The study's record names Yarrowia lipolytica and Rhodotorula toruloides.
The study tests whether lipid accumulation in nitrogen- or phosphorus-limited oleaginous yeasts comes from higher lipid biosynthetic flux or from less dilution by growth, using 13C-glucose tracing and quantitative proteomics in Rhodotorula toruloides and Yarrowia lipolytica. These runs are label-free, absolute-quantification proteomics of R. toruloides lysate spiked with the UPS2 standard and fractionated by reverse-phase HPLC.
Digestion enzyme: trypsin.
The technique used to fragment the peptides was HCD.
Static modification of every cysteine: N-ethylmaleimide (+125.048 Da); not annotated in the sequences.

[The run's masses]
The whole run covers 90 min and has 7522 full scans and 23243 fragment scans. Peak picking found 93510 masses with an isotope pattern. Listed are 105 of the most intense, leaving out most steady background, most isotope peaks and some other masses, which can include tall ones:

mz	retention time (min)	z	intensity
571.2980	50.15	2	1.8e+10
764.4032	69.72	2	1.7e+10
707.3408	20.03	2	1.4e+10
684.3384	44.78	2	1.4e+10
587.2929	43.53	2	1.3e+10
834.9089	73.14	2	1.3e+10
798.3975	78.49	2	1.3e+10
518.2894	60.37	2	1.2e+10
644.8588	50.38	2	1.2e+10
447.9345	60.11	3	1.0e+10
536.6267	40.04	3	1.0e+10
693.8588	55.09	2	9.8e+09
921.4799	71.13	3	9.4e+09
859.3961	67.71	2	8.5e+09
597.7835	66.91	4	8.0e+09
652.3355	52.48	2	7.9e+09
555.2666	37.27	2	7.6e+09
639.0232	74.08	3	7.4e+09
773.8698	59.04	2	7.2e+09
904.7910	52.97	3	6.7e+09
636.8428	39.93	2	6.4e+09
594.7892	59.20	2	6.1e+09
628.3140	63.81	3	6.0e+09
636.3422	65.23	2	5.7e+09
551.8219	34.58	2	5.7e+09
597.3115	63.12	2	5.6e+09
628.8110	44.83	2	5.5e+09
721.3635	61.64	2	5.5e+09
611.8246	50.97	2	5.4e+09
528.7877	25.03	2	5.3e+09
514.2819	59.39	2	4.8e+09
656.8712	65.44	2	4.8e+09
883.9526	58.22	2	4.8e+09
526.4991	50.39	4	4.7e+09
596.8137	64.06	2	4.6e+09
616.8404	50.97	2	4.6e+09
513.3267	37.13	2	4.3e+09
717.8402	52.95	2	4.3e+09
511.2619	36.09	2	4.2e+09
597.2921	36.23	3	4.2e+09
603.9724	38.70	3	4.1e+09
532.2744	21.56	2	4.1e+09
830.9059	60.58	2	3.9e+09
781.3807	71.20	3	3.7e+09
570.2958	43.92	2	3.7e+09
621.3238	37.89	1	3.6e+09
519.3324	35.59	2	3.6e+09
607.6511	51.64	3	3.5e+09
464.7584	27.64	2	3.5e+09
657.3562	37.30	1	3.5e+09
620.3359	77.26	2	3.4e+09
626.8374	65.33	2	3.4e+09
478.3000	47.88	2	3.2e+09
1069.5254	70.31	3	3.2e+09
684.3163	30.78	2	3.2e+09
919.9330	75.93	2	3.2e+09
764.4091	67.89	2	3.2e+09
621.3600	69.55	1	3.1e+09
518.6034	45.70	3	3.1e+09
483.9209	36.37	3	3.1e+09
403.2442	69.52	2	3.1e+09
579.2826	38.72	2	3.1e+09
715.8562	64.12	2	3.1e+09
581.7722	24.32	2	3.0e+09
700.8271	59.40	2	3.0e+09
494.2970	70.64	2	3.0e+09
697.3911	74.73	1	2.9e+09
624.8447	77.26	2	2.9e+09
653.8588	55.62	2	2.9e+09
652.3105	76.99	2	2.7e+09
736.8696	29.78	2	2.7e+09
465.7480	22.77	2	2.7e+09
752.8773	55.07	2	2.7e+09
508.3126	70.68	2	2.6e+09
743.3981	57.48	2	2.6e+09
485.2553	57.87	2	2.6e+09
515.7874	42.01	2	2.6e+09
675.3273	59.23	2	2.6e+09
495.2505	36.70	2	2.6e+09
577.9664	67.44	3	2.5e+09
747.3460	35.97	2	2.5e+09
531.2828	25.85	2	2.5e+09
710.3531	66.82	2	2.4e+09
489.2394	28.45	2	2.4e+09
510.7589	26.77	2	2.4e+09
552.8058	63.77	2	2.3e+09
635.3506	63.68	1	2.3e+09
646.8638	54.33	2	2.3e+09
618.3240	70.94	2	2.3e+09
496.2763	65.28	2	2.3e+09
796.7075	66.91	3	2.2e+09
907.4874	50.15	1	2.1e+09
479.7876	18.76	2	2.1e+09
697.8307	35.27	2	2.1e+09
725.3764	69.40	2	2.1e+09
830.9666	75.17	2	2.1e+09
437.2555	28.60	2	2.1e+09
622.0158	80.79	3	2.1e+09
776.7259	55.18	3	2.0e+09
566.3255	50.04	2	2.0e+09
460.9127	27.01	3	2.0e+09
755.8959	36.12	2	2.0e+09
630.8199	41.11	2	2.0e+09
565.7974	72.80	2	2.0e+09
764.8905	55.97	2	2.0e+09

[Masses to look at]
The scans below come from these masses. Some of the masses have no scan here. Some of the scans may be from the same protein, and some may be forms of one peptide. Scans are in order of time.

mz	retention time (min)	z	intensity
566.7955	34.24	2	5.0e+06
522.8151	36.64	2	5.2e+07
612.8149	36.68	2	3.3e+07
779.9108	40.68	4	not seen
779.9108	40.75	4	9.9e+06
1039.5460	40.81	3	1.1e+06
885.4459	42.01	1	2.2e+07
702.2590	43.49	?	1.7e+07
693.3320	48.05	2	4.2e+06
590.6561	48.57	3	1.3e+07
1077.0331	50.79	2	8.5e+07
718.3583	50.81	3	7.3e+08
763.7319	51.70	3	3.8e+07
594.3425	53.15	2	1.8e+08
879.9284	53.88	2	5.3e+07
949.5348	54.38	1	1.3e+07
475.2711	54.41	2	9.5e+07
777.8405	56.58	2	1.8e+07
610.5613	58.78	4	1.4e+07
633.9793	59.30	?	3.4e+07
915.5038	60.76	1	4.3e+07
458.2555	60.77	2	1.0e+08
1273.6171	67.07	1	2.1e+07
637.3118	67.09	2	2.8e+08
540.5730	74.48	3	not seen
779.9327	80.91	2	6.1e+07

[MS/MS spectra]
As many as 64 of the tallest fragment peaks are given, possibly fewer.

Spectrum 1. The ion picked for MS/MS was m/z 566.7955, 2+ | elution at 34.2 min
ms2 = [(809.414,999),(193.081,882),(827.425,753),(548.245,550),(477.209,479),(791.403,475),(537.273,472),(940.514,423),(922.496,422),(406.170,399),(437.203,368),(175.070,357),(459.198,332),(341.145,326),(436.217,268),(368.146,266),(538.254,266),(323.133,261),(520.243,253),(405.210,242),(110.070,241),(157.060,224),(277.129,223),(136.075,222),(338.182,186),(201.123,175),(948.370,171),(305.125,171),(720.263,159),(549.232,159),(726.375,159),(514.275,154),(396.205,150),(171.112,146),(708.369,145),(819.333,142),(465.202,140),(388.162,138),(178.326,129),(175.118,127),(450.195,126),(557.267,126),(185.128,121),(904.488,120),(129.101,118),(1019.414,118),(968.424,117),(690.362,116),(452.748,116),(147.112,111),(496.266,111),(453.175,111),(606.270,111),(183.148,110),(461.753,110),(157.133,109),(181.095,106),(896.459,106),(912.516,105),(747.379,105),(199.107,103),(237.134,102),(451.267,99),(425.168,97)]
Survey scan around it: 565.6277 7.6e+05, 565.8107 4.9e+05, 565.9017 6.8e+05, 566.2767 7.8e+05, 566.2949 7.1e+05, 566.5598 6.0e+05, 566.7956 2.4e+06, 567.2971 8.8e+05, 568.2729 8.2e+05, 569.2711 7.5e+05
Peak assignments: 193.081 y2, 201.123 b2, 338.182 b3, 451.267 b4, 726.375 b7, 827.425 b8, 940.514 b9, 514.275 b10 2+, 175.070 y2-H2O, 708.369 b7-H2O, 809.414 b8-H2O, 405.210 b8-H2O 2+, 922.496 b9-H2O, 461.753 b9-H2O 2+, 912.516 a9, 110.070 imm. H
Shortlist:
* LSHLSSTTLSS [99%]
Protein: t-SNARE coiled-coil homology domain-containing protein (FGENESH: predicted gene_10.247, A0A0K3CIQ7)

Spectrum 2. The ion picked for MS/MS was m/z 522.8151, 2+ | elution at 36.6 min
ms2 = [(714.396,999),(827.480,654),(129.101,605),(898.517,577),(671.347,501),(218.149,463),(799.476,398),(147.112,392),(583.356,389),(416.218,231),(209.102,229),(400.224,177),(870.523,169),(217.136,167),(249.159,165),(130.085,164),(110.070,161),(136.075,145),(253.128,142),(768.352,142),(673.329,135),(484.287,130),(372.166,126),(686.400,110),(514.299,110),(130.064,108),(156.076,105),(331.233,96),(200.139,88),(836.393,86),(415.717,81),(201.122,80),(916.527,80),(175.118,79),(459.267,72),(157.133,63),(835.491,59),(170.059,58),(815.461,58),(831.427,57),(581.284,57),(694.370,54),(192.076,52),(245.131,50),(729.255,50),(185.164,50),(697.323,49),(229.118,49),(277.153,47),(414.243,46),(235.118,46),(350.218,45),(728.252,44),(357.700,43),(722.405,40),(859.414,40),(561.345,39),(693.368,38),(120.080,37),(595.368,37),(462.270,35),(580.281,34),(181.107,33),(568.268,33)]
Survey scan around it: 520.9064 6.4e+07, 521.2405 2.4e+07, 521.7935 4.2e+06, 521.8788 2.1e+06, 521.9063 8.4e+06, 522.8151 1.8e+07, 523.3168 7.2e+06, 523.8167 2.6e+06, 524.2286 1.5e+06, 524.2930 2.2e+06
Peak assignments: 147.112 y1, 218.149 y2, 331.233 y3, 462.270 y4, 561.345 y5, 484.287 b4, 583.356 b5, 714.396 b6, 357.700 b6 2+, 827.480 b7, 414.243 b7 2+, 898.517 b8, 129.101 y1-H2O, 130.085 y1-NH3, 200.139 y2-H2O, 201.122 y2-NH3, 686.400 a6, 870.523 a8, 514.299 parent-NH3 2+, 217.136 MI-CO internal, 229.118 VE internal, 245.131 MI internal
Shortlist:
* RVVEVMIAK [99%]
Protein: guanosine-diphosphatase (FGENESH: predicted gene_11.102, A0A0K3CMQ3)

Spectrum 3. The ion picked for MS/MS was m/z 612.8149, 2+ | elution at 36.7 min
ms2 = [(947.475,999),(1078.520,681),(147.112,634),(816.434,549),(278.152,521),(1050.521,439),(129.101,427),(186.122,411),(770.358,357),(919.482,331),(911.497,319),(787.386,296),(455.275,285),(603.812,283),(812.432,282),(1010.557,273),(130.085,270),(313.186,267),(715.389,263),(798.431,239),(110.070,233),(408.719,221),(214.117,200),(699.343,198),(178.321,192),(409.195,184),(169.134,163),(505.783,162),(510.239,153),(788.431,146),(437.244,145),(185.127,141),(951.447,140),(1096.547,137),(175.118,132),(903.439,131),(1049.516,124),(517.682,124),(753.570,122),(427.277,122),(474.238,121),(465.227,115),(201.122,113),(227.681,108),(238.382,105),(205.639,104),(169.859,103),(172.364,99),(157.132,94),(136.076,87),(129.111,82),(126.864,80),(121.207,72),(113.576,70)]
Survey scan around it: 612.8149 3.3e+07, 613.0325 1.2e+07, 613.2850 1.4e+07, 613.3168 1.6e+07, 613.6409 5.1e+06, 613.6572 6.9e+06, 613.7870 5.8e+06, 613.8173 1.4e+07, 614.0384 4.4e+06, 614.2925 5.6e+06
Peak assignments: 147.112 y1, 278.152 y2, 409.195 y3, 510.239 y4, 770.358 y6, 455.275 b4, 715.389 b6, 816.434 b7, 408.719 b7 2+, 947.475 b8, 474.238 b8 2+, 1078.520 b9, 129.101 y1-H2O, 130.085 y1-NH3, 798.431 b7-H2O, 427.277 a4, 919.482 a8, 1050.521 a9, 603.812 parent-H2O 2+, 136.076 imm. Y
Shortlist:
* GRQIPYTMMK [99%]
Protein: Mitochondrial carrier domain-containing protein (AAT19DRAFT_8889, A0A2T0AIH6)

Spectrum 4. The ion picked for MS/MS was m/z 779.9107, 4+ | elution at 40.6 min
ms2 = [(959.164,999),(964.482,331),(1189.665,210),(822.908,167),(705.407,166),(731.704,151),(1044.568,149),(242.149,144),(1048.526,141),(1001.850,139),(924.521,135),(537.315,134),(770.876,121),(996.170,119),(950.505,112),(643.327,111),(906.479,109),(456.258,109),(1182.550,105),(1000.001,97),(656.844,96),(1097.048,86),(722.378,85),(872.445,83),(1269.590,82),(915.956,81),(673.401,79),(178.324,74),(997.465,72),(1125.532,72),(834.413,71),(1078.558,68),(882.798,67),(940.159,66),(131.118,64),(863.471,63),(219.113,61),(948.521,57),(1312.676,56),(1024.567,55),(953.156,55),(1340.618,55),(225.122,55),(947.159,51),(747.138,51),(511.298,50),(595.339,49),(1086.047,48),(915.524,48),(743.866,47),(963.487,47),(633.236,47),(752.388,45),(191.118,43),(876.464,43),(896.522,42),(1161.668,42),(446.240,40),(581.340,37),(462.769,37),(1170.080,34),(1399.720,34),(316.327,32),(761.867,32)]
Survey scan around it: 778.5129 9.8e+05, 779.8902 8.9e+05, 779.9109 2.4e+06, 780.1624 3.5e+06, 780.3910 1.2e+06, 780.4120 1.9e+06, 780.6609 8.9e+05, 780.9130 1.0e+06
Peak assignments: 537.315 y5, 705.407 y7, 863.471 y9, 950.505 y10, 1078.558 y11, 1312.676 y13, 656.844 y13 2+, 1399.720 y14, 743.866 y15 2+, 822.908 y17 2+, 872.445 y18 2+, 915.956 y19 2+, 964.482 y20 2+, 643.327 y20 3+, 1000.001 y21 2+, 1048.526 y22 2+, 1097.048 y23 2+, 731.704 y23 3+, 882.798 y27 3+, 906.479 y28 3+, 940.159 y29 3+, 959.164 y30 3+, 1001.850 y31 3+, 242.149 b2, 924.521 b9, 462.769 b9 2+, 511.298 b10 2+, 1189.665 b12, 595.339 b12 2+, 770.876 y16-NH3 2+, 225.122 b2-NH3, 1161.668 a12
Shortlist:
* IQGTASRPLPPAPSVSASSPHQSSAPAPPPAR [99%]
Protein: LIM zinc-binding domain-containing protein (FGENESH: predicted gene_12.286, A0A0K3CP62)

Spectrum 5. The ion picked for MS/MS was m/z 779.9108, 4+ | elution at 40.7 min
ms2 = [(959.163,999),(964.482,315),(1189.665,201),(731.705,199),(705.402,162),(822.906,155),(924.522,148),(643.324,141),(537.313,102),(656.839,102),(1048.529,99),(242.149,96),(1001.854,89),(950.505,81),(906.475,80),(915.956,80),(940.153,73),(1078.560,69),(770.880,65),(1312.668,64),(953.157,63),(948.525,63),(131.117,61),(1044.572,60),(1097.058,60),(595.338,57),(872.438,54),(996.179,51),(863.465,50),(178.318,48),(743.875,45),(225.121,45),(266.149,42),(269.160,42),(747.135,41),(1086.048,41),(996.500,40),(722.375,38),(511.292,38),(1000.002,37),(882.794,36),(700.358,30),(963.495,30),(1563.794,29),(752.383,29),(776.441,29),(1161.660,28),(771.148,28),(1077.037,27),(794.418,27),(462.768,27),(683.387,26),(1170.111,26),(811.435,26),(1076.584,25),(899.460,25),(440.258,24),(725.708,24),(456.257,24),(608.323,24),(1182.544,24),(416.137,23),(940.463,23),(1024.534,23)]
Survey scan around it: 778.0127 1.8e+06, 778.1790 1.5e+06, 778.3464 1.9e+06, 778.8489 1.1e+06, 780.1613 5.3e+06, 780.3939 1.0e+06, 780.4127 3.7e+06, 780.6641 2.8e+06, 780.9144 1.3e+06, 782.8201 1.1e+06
Same precursor as scan 4 and at about the same time. Shared peaks include that scan's y22 2+, y23 2+, y23 3+, y27 3+, y28 3+, y29 3+, y30 3+ and y31 3+.
Peak assignments: 440.258 y4, 537.313 y5, 269.160 y5 2+, 705.402 y7, 776.441 y8, 863.465 y9, 950.505 y10, 1078.560 y11, 1312.668 y13, 656.839 y13 2+, 700.358 y14 2+, 743.875 y15 2+, 822.906 y17 2+, 872.438 y18 2+, 915.956 y19 2+, 964.482 y20 2+, 643.324 y20 3+, 1000.002 y21 2+, 1048.529 y22 2+, 1097.058 y23 2+, 731.705 y23 3+, 882.794 y27 3+, 906.475 y28 3+, 940.153 y29 3+, 959.163 y30 3+, 1001.854 y31 3+, 242.149 b2, 811.435 b8, 924.522 b9, 462.768 b9 2+, 511.292 b10 2+, 1189.665 b12, 595.338 b12 2+, 770.880 y16-NH3 2+, 225.121 b2-NH3, 794.418 b8-NH3, 266.149 PPA internal
Shortlist:
* IQGTASRPLPPAPSVSASSPHQSSAPAPPPAR [99%]
Protein: LIM zinc-binding domain-containing protein (FGENESH: predicted gene_12.286, A0A0K3CP62)

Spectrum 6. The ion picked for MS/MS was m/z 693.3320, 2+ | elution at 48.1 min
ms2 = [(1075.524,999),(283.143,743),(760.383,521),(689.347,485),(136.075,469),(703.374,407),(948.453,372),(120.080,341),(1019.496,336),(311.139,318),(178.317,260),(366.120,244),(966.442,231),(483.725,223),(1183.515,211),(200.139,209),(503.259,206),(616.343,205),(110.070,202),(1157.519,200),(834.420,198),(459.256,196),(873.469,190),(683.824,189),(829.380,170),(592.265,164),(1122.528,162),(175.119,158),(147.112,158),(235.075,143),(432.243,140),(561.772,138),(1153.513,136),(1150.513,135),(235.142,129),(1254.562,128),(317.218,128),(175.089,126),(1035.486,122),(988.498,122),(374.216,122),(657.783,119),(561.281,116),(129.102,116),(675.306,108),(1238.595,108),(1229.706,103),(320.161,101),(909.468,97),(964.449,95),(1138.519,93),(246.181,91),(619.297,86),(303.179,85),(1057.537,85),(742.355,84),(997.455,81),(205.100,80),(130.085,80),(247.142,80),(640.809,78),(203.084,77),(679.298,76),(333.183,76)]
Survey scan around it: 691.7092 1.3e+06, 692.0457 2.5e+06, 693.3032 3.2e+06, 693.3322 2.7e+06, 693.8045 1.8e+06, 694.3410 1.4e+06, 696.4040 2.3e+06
Peak assignments: 147.112 y1, 246.181 y2, 317.218 y3, 432.243 y4, 561.281 y5, 689.347 y7, 760.383 y8, 873.469 y9, 988.498 y10, 1075.524 y11, 1238.595 y12, 311.139 b2, 129.102 y1-H2O, 130.085 y1-NH3, 283.143 a2, 120.080 imm. F, 136.075 imm. Y
Shortlist:
* FYSDLAGAEN[Deamidated]AVK [99%]
Protein: Mitochondrial carrier domain-containing protein (AAT19DRAFT_8889, A0A2T0AIH6)

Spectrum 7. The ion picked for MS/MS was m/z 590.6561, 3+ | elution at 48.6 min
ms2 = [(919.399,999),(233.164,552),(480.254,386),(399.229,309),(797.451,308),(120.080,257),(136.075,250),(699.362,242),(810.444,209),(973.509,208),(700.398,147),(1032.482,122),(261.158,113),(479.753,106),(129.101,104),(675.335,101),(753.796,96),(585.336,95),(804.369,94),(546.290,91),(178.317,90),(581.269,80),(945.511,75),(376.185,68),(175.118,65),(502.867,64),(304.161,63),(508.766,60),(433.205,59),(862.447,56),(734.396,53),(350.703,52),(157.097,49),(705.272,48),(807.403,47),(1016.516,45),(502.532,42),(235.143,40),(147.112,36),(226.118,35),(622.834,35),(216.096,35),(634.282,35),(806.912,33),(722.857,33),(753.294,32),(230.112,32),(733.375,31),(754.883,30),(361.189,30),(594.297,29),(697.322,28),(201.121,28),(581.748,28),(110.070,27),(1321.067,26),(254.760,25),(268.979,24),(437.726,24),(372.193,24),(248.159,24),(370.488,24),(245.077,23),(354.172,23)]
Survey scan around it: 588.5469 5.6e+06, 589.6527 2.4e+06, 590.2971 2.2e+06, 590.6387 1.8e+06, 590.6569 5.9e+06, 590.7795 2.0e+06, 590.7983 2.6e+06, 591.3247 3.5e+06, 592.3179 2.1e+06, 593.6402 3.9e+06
Peak assignments: 147.112 y1, 700.398 y7, 350.703 y7 2+, 797.451 y8, 399.229 y8 2+, 585.336 b5, 810.444 b8, 973.509 b9, 129.101 y1-H2O, 201.121 y2-NH3, 945.511 a9, 226.118 PAG internal, 136.075 imm. Y
Shortlist:
* TRDLVPAGYPPSANIAK [85%]
Protein: Uncharacterized protein (FGENESH: predicted gene_1.396, A0A0K3C7S4)

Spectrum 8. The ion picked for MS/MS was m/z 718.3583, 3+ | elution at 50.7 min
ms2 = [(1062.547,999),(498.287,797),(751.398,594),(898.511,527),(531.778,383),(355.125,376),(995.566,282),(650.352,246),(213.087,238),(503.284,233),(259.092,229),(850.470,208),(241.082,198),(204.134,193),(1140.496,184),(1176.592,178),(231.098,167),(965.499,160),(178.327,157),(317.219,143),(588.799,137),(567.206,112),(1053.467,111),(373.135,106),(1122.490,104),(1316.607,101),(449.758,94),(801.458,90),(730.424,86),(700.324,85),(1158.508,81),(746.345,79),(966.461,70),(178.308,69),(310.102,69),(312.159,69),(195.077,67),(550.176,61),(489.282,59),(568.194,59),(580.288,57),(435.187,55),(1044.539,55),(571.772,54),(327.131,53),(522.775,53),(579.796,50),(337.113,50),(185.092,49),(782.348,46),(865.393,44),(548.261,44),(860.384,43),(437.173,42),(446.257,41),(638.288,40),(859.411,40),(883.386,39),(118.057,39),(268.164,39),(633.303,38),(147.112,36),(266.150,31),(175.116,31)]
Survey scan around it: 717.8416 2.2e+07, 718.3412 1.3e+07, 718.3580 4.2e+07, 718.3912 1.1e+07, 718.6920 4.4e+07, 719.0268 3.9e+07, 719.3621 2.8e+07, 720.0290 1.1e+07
Peak assignments: 175.116 y1, 730.424 y7, 801.458 y8, 898.511 y9, 449.758 y9 2+, 995.566 y10, 498.287 y10 2+, 437.173 b4, 782.348 b7, 883.386 b8, 1158.508 b11, 489.282 y10-H2O 2+, 865.393 b8-H2O, 1053.467 b10-H2O, 1140.496 b11-H2O, 266.150 PPA internal, 580.288 PHPTF internal
Shortlist:
* DSPHPTFTTSSPPATNGVLAR [90%]
Protein: Amino acid permease (FGENESH: predicted gene_15.189, A0A0K3CQR4)
Likely co-fragmented peptide: EENPDVTFGEIGK (2+), giving 147.112 y1, 204.134 y2, 259.092 b2, 317.219 y3, 373.135 b3, 503.284 y5, 650.352 y6, 751.398 y7, 850.470 y8, 965.499 y9, 1062.547 y10, 1176.592 y11

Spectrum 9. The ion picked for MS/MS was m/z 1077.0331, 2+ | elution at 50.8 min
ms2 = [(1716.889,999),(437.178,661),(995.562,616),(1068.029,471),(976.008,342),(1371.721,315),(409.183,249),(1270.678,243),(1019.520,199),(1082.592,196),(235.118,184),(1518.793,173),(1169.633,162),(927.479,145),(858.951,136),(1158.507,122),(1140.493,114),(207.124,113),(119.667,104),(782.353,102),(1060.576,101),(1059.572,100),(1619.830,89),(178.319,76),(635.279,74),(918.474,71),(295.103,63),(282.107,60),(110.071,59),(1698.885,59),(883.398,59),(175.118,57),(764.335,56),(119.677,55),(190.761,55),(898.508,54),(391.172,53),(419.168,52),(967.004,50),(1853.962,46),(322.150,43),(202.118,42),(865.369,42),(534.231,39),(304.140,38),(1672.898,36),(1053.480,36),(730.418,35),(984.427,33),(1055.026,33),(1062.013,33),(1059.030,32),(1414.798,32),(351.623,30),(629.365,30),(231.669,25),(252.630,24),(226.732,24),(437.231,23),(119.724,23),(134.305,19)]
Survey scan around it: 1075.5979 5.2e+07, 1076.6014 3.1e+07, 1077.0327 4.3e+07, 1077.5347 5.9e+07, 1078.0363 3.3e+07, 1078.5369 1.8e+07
Same neutral mass as scan 8, in a different charge state and at about the same time. Recurring here: that scan's b4, b7, b8, b11, y1, y7, y9 and y10.
Peak assignments: 175.118 y1, 629.365 y6, 730.418 y7, 898.508 y9, 995.562 y10, 1082.592 y11, 1169.633 y12, 1270.678 y13, 1371.721 y14, 1518.793 y15, 1619.830 y16, 1716.889 y17, 858.951 y17 2+, 1853.962 y18, 927.479 y18 2+, 976.008 y19 2+, 1019.520 y20 2+, 437.178 b4, 534.231 b5, 635.279 b6, 782.353 b7, 883.398 b8, 984.427 b9, 1158.507 b11, 1698.885 y17-H2O, 918.474 y18-H2O 2+, 967.004 y19-H2O 2+, 282.107 b3-H2O, 419.168 b4-H2O, 764.335 b7-H2O, 1053.480 b10-H2O, 1140.493 b11-H2O, 409.183 a4, 1068.029 parent-H2O 2+, 207.124 PH-CO internal, 235.118 PH internal, 304.140 SPH-H2O internal, 322.150 SPH internal, 110.071 imm. H
Shortlist:
* DSPHPTFTTSSPPATNGVLAR [99%]
Protein: Amino acid permease (FGENESH: predicted gene_15.189, A0A0K3CQR4)

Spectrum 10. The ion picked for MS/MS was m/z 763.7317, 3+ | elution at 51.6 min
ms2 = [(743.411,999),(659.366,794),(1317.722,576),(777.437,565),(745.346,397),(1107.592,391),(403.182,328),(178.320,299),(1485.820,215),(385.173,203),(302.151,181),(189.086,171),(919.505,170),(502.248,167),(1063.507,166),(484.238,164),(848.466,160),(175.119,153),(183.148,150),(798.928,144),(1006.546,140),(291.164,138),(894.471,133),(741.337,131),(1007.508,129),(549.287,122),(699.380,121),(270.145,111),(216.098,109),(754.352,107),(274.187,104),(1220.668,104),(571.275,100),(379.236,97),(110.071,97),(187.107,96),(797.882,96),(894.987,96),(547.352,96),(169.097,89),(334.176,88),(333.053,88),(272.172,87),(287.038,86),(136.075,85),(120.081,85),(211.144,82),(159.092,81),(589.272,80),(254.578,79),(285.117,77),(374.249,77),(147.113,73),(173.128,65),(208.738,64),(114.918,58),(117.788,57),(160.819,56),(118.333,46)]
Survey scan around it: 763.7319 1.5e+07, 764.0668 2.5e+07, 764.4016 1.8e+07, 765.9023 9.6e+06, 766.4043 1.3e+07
Peak assignments: 175.119 y1, 272.172 y2, 777.437 y7, 848.466 y8, 919.505 y9, 1006.546 y10, 1107.592 y11, 1220.668 y12, 1317.722 y13, 659.366 y13 2+, 1485.820 y15, 743.411 y15 2+, 894.471 y18 2+, 189.086 b2, 403.182 b4, 502.248 b5, 589.272 b6, 798.928 y16-NH3 2+, 270.145 b3-H2O, 385.173 b4-H2O, 484.238 b5-H2O, 571.275 b6-H2O, 169.097 PA internal, 183.148 PI-CO internal, 187.107 VS internal, 211.144 PI internal, 216.098 SQ internal, 379.236 PAPI internal, 110.071 imm. H
Shortlist:
* STVDVSSQPAPITSAAPHASLPR [99%]
Protein: LIM zinc-binding domain-containing protein (FGENESH: predicted gene_12.286, A0A0K3CP62)

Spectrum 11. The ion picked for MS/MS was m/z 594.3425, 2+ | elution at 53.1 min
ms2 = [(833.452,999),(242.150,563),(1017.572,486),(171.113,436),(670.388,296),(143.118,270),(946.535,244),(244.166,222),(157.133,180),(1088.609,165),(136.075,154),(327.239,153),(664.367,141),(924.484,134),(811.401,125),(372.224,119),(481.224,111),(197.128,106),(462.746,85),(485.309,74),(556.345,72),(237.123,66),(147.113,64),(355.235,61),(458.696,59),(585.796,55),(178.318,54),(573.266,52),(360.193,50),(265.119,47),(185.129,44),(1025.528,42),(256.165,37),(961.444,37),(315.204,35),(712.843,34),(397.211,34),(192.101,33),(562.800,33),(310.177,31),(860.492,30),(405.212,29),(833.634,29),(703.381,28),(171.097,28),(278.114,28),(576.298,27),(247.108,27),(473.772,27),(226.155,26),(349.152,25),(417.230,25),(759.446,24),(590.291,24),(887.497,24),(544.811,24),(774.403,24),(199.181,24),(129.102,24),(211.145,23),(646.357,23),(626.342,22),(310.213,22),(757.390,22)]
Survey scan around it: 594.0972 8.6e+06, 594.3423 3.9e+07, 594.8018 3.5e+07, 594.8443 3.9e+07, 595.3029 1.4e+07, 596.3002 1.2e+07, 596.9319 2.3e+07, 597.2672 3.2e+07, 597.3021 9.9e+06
Peak assignments: 147.113 y1, 244.166 y2, 315.204 y3, 372.224 y4, 485.309 y5, 556.345 y6, 670.388 y7, 833.452 y8, 417.230 y8 2+, 946.535 y9, 473.772 y9 2+, 1017.572 y10, 1088.609 y11, 544.811 y11 2+, 171.113 b2, 242.150 b3, 355.235 b4, 703.381 b7, 129.102 y1-H2O, 226.155 y2-H2O, 143.118 a2, 327.239 a4, 157.133 AI-CO internal, 185.129 AI internal, 256.165 AAI internal, 278.114 YN internal, 349.152 YNA internal, 136.075 imm. Y
Shortlist:
* VAAIYNALGAPK [99%]
Protein: Mitochondrial carrier domain-containing protein (AAT19DRAFT_8889, A0A2T0AIH6)

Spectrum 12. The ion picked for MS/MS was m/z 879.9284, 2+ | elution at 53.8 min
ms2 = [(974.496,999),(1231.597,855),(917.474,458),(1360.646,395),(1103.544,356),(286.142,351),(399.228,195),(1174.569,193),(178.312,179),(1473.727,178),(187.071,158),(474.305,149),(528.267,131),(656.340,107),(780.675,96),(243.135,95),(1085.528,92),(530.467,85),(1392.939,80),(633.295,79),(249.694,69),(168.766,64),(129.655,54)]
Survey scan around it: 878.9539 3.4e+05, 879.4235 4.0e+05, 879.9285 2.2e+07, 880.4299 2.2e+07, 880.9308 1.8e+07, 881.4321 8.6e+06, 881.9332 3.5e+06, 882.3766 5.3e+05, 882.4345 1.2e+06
Peak assignments: 474.305 y4, 917.474 y9, 974.496 y10, 1103.544 y11, 1174.569 y12, 1231.597 y13, 1360.646 y14, 1473.727 y15, 187.071 b2, 286.142 b3, 399.228 b4, 528.267 b5, 656.340 b7, 1085.528 y11-H2O, 243.135 LE internal
Shortlist:
* DAVLEGAEGPSGSDSVLR [99%]
Protein: General negative regulator of transcription subunit 1 (Rt10032_c17g5878, A0A511KNE0)

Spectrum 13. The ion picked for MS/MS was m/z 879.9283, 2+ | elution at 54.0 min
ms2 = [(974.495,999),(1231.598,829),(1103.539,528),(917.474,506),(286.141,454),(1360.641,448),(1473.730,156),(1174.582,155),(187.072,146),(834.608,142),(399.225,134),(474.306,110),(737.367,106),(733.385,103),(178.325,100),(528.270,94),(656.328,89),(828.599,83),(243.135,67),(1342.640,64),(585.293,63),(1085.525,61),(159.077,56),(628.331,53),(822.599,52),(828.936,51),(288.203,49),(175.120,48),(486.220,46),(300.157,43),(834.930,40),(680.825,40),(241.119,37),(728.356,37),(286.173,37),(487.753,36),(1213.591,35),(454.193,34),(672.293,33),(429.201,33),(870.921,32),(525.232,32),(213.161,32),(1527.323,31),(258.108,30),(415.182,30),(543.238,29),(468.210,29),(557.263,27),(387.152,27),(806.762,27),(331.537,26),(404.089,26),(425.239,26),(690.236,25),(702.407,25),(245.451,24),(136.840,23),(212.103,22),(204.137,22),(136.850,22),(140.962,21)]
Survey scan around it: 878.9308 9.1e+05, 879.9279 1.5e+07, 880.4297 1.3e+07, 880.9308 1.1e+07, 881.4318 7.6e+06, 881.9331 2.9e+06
Same precursor as scan 12 and at about the same time. Shared peaks include scan 12's y4, y9, y10, y11, y12, y13, y14 and y15.
Peak assignments: 175.120 y1, 288.203 y2, 474.306 y4, 733.385 y7, 917.474 y9, 974.495 y10, 487.753 y10 2+, 1103.539 y11, 1174.582 y12, 1231.598 y13, 1360.641 y14, 680.825 y14 2+, 1473.730 y15, 737.367 y15 2+, 187.072 b2, 286.141 b3, 399.225 b4, 528.270 b5, 585.293 b6, 656.328 b7, 1085.525 y11-H2O, 1213.591 y13-H2O, 1342.640 y14-H2O, 728.356 y15-H2O 2+, 159.077 a2, 628.331 a7, 870.921 parent-H2O 2+, 213.161 VL internal, 243.135 LE internal, 258.108 EGA internal, 300.157 LEG internal, 387.152 EGAE internal
Shortlist:
* DAVLEGAEGPSGSDSVLR [99%]
Protein: General negative regulator of transcription subunit 1 (Rt10032_c17g5878, A0A511KNE0)

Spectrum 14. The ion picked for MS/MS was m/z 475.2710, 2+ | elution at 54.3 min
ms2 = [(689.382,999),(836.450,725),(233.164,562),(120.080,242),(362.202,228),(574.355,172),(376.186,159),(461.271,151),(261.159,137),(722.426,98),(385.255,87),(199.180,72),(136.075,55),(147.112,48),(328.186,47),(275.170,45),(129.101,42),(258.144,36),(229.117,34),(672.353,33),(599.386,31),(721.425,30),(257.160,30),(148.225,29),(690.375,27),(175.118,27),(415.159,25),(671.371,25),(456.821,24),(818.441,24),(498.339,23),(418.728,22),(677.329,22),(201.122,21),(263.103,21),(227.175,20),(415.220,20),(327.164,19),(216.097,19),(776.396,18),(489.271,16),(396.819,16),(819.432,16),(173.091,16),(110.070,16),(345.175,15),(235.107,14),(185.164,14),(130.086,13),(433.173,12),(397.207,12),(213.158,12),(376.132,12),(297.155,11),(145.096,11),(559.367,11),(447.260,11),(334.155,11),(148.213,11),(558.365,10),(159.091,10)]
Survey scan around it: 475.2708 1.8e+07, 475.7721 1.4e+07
Peak assignments: 147.112 y1, 275.170 y2, 362.202 y3, 461.271 y4, 574.355 y5, 689.382 y6, 836.450 y7, 418.728 y7 2+, 261.159 b2, 376.186 b3, 489.271 b4, 129.101 y1-H2O, 130.086 y1-NH3, 257.160 y2-H2O, 258.144 y2-NH3, 345.175 y3-NH3, 671.371 y6-H2O, 672.353 y6-NH3, 818.441 y7-H2O, 233.164 a2, 185.164 LV-CO internal, 201.122 DL-CO internal, 213.158 LV internal, 216.097 SQ internal, 229.117 DL internal, 235.107 FD-CO internal, 263.103 FD internal, 328.186 DLV internal, 415.220 DLVS internal, 120.080 imm. F
Shortlist:
* IFDLVSQK [99%]
Protein: U3 small nucleolar RNA-associated protein 4 (FGENESH: predicted gene_1.695, A0A0K3C5A3)

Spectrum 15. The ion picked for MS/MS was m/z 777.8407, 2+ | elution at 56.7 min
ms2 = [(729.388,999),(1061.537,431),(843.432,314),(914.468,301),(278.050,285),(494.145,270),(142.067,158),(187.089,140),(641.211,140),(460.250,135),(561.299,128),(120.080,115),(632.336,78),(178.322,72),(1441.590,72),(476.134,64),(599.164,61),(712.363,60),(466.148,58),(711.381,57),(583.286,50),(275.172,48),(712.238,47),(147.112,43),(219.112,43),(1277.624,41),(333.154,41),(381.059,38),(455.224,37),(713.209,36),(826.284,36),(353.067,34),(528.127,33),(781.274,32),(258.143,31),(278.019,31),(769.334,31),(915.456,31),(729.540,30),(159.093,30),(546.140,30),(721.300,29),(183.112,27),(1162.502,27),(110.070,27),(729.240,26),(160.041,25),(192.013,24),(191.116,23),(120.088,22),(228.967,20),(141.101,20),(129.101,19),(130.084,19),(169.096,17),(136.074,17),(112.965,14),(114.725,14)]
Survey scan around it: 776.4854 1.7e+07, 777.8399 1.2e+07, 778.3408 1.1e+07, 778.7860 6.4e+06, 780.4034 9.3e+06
Peak assignments: nothing assigned
Shortlist: unidentified

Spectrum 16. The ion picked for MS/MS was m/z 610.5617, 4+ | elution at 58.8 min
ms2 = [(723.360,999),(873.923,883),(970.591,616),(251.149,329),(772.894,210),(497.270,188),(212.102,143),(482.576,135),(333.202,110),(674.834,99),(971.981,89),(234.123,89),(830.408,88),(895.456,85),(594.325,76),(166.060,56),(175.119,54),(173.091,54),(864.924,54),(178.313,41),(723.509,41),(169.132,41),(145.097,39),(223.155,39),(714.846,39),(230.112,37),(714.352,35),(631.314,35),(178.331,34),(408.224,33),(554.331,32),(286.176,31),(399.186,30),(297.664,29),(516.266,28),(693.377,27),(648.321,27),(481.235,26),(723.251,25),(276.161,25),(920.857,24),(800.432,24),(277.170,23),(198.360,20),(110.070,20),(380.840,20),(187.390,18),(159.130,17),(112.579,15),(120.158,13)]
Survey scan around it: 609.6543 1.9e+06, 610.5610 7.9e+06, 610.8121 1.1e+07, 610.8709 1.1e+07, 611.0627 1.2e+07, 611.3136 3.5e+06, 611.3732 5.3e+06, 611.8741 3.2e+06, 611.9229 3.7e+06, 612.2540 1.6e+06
Peak assignments: 175.119 y1, 631.314 y10 2+, 674.834 y11 2+, 723.360 y12 2+, 482.576 y12 3+, 772.894 y13 2+, 830.408 y14 2+, 873.923 y15 2+, 971.981 y17 2+, 648.321 y17 3+, 173.091 b2, 286.176 b3, 497.270 b5, 594.325 b6, 895.456 b9, 714.352 y12-H2O 2+, 714.846 y12-NH3 2+, 864.924 y15-H2O 2+, 145.097 a2, 212.102 PN internal, 399.186 PVSD internal, 408.224 PNPV internal, 110.070 imm. H
Shortlist:
* TALPNPVSDVPSTEFESTVHRR [99%]
Protein: U3 small nucleolar RNA-associated protein 4 (FGENESH: predicted gene_1.695, A0A0K3C5A3)

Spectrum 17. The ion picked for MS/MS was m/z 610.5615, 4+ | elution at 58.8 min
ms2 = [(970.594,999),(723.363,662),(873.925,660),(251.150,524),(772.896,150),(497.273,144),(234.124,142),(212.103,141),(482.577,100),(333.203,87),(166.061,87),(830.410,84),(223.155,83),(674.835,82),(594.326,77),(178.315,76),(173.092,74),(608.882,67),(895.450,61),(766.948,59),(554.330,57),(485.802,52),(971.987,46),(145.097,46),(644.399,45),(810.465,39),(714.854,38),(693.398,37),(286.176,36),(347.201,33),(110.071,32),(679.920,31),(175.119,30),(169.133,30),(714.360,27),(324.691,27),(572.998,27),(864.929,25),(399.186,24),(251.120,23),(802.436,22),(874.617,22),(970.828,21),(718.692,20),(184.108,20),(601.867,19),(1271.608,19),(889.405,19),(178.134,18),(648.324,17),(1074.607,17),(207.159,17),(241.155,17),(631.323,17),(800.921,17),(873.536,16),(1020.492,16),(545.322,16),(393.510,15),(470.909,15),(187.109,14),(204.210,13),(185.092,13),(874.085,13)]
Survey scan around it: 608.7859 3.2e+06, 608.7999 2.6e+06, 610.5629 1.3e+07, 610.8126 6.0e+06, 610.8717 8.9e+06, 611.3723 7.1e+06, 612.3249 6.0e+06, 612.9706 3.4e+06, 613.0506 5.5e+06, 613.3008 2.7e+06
Same precursor as scan 16 and at about the same time. Recurring here: scan 16's y11 2+, y12 2+, y12 3+, y13 2+, y14 2+, y15 2+, y17 2+ and y17 3+.
Peak assignments: 175.119 y1, 631.323 y10 2+, 674.835 y11 2+, 723.363 y12 2+, 482.577 y12 3+, 772.896 y13 2+, 830.410 y14 2+, 873.925 y15 2+, 971.987 y17 2+, 648.324 y17 3+, 718.692 y19 3+, 173.092 b2, 286.176 b3, 497.273 b5, 594.326 b6, 693.398 b7, 895.450 b9, 714.360 y12-H2O 2+, 714.854 y12-NH3 2+, 1020.492 y18-NH3 2+, 145.097 a2, 184.108 PN-CO internal, 185.092 PS internal, 187.109 VS internal, 212.103 PN internal, 399.186 PVSD internal, 110.071 imm. H
Shortlist:
* TALPNPVSDVPSTEFESTVHRR [99%]
Protein: U3 small nucleolar RNA-associated protein 4 (FGENESH: predicted gene_1.695, A0A0K3C5A3)

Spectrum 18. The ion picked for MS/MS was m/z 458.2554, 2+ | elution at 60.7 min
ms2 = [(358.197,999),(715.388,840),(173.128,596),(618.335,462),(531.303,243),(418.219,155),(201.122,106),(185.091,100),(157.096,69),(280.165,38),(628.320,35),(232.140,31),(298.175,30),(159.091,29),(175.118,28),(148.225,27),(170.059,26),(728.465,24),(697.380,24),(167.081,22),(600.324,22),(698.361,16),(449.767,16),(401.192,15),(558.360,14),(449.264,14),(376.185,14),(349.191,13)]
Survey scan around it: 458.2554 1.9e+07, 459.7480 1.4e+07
Peak assignments: 175.118 y1, 232.140 y2, 418.219 y3, 531.303 y4, 618.335 y5, 715.388 y6, 358.197 y6 2+, 201.122 b2, 298.175 b3, 401.192 y3-NH3, 600.324 y5-H2O, 697.380 y6-H2O, 698.361 y6-NH3, 349.191 y6-H2O 2+, 280.165 b3-H2O, 173.128 a2, 157.096 PS-CO internal, 167.081 PS-H2O internal, 185.091 PS internal, 159.091 imm. W
Shortlist:
* SLPSLWGR [99%]
Protein: Mitochondrial carrier domain-containing protein (AAT19DRAFT_8889, A0A2T0AIH6)

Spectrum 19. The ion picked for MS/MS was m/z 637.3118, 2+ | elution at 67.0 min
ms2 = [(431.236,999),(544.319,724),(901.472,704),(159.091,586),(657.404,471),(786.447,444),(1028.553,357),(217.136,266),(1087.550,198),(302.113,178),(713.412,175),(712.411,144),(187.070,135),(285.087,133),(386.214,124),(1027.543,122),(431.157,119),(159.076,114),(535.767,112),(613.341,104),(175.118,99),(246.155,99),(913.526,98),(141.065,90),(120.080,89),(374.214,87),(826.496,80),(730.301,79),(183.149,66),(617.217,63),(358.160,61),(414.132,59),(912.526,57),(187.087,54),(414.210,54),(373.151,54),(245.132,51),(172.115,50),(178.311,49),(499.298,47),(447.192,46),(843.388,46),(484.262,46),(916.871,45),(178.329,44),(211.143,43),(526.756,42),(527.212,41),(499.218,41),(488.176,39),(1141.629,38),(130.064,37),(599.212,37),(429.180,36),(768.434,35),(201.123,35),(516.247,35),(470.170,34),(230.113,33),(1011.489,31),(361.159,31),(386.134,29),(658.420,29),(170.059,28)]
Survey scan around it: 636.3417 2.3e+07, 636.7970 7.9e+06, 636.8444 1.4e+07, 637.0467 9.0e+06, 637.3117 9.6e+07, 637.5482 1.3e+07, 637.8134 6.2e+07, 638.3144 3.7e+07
Peak assignments: 175.118 y1, 246.155 y2, 374.214 y3, 431.236 y4, 544.319 y5, 657.404 y6, 786.447 y7, 901.472 y8, 1087.550 y9, 187.070 b2, 373.151 b3, 488.176 b4, 617.217 b5, 730.301 b6, 843.388 b7, 414.210 y4-NH3, 768.434 y7-H2O, 535.767 y9-NH3 2+, 470.170 b4-H2O, 599.212 b5-H2O, 159.076 a2, 302.113 WD internal, 358.160 DEL internal, 431.157 EWD internal, 159.091 imm. W
Shortlist:
* GEWDELLGQAR [99%]
Protein: Uncharacterized protein (FGENESH: predicted gene_1.396, A0A0K3C7S4)
Likely co-fragmented peptide: MLDSLVNLPNR (2+), giving 245.132 b2, 386.214 y3, 447.192 b4, 499.298 y4, 613.341 y5, 712.411 y6, 912.526 y8

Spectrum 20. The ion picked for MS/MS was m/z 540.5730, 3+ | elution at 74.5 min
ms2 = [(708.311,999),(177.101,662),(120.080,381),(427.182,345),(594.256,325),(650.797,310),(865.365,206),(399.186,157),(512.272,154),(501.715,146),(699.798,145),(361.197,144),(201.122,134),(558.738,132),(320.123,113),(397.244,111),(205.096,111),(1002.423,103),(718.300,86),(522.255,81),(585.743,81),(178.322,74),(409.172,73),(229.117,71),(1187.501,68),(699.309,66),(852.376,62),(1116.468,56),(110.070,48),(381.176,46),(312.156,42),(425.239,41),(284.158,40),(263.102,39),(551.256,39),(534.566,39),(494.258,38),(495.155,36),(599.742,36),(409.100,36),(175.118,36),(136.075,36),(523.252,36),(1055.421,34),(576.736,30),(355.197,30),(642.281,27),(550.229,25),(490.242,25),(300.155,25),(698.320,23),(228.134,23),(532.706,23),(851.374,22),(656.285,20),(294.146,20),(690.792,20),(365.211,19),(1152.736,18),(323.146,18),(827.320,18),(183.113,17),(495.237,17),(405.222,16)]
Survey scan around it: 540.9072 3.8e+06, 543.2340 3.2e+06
Peak assignments: 175.118 y1, 361.197 y2, 490.242 y3, 718.300 y4, 865.365 y5, 1002.423 y6, 501.715 y6 2+, 1116.468 y7, 558.738 y7 2+, 1187.501 y8, 594.256 y8 2+, 650.797 y9 2+, 708.311 y10 2+, 205.096 b2, 320.123 b3, 550.229 y7-NH3 2+, 585.743 y8-NH3 2+, 642.281 y9-NH3 2+, 699.309 y10-H2O 2+, 699.798 y10-NH3 2+, 177.101 a2, 534.566 parent-H2O 3+, 201.122 DI-CO internal, 229.117 DI internal, 263.102 FD internal, 300.155 DIA internal, 323.146 ANH internal, 110.070 imm. H, 120.080 imm. F
Shortlist:
* GFDIANHFCEWR [99%]
Protein: Protein kinase-like domain-containing protein (AAT19DRAFT_15982, A0A2T0A5D2)

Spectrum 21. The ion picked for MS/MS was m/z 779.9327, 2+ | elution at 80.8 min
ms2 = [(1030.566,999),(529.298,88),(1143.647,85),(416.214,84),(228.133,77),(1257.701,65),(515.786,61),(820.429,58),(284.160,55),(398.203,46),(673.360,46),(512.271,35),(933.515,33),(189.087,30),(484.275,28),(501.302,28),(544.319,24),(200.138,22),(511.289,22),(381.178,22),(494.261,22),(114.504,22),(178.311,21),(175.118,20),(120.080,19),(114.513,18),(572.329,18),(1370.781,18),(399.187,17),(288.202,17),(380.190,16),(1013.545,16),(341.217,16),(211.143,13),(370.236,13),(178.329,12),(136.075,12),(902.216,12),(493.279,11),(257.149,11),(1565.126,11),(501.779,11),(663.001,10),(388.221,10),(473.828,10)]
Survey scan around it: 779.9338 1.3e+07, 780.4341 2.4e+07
Peak assignments: 175.118 y1, 288.202 y2, 544.319 y4, 673.360 y5, 820.429 y6, 933.515 y7, 1030.566 y8, 515.786 y8 2+, 1143.647 y9, 572.329 y9 2+, 1257.701 y10, 1370.781 y11, 189.087 b2, 416.214 b4, 529.298 b5, 1013.545 y8-NH3, 284.160 b3-H2O, 398.203 b4-H2O, 399.187 b4-NH3, 511.289 b5-H2O, 512.271 b5-NH3, 388.221 a4, 501.302 a5, 200.138 LN-CO internal, 211.143 LP internal, 228.133 LN internal, 341.217 LNL internal, 120.080 imm. F
Shortlist:
* STLNLPLFEQQIR [99%]
Protein: Protein kinase-like domain-containing protein (AAT19DRAFT_15982, A0A2T0A5D2)

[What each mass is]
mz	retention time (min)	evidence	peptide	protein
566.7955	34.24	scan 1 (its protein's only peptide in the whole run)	LSHLSSTTLSS	t-SNARE coiled-coil homology domain-containing protein (A0A0K3CIQ7) (rests on one peptide)
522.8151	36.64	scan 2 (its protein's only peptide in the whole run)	RVVEVMIAK	guanosine-diphosphatase (A0A0K3CMQ3) (rests on one peptide)
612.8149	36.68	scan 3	GRQIPYTMMK	Mitochondrial carrier domain-containing protein (A0A2T0AIH6)
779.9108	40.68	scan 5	IQGTASRPLPPAPSVSASSPHQSSAPAPPPAR	LIM zinc-binding domain-containing protein (A0A0K3CP62)
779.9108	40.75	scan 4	IQGTASRPLPPAPSVSASSPHQSSAPAPPPAR	LIM zinc-binding domain-containing protein (A0A0K3CP62)
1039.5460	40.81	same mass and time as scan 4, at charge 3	IQGTASRPLPPAPSVSASSPHQSSAPAPPPAR	LIM zinc-binding domain-containing protein (A0A0K3CP62)
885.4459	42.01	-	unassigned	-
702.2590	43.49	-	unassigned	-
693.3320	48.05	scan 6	FYSDLAGAEN[Deamidated]AVK	Mitochondrial carrier domain-containing protein (A0A2T0AIH6)
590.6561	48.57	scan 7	TRDLVPAGYPPSANIAK	Uncharacterized protein (A0A0K3C7S4)
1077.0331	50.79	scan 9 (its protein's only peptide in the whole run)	DSPHPTFTTSSPPATNGVLAR	Amino acid permease (A0A0K3CQR4) (rests on one peptide)
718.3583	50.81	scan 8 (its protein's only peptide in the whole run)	DSPHPTFTTSSPPATNGVLAR	Amino acid permease (A0A0K3CQR4) (rests on one peptide)
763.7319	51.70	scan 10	STVDVSSQPAPITSAAPHASLPR	LIM zinc-binding domain-containing protein (A0A0K3CP62)
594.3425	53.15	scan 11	VAAIYNALGAPK	Mitochondrial carrier domain-containing protein (A0A2T0AIH6)
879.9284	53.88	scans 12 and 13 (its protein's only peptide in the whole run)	DAVLEGAEGPSGSDSVLR	General negative regulator of transcription subunit 1 (A0A511KNE0) (rests on one peptide)
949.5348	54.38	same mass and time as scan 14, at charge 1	IFDLVSQK	U3 small nucleolar RNA-associated protein 4 (A0A0K3C5A3)
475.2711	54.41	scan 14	IFDLVSQK	U3 small nucleolar RNA-associated protein 4 (A0A0K3C5A3)
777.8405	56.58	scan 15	unassigned	-
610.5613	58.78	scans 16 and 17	TALPNPVSDVPSTEFESTVHRR	U3 small nucleolar RNA-associated protein 4 (A0A0K3C5A3)
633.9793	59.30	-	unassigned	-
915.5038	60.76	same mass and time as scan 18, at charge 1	SLPSLWGR	Mitochondrial carrier domain-containing protein (A0A2T0AIH6)
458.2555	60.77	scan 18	SLPSLWGR	Mitochondrial carrier domain-containing protein (A0A2T0AIH6)
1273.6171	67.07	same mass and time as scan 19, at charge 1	GEWDELLGQAR	Uncharacterized protein (A0A0K3C7S4)
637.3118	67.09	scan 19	GEWDELLGQAR	Uncharacterized protein (A0A0K3C7S4)
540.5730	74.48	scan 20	GFDIANHFCEWR	Protein kinase-like domain-containing protein (A0A2T0A5D2)
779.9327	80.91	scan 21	STLNLPLFEQQIR	Protein kinase-like domain-containing protein (A0A2T0A5D2)

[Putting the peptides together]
- Scans 3, 6, 11 and 18: 4 peptides of Mitochondrial carrier domain-containing protein (AAT19DRAFT_8889, A0A2T0AIH6). These scans cover residues 171-183, 244-259 and 267-278 of its 384 residues.
- Scans 4, 5 and 10: 2 peptides of LIM zinc-binding domain-containing protein (FGENESH: predicted gene_12.286, A0A0K3CP62). These scans cover residues 208-262 of its 725 residues.
- Scans 7 and 19: 2 peptides of Uncharacterized protein (FGENESH: predicted gene_1.396, A0A0K3C7S4). These scans cover residues 169-179 and 286-302 of its 694 residues.
- Scans 14, 16 and 17: 2 peptides of U3 small nucleolar RNA-associated protein 4 (FGENESH: predicted gene_1.695, A0A0K3C5A3). These scans cover residues 487-508 and 786-793 of its 1025 residues.
- Scans 20 and 21: 2 peptides of Protein kinase-like domain-containing protein (AAT19DRAFT_15982, A0A2T0A5D2). These scans cover residues 592-604 and 678-689 of its 862 residues.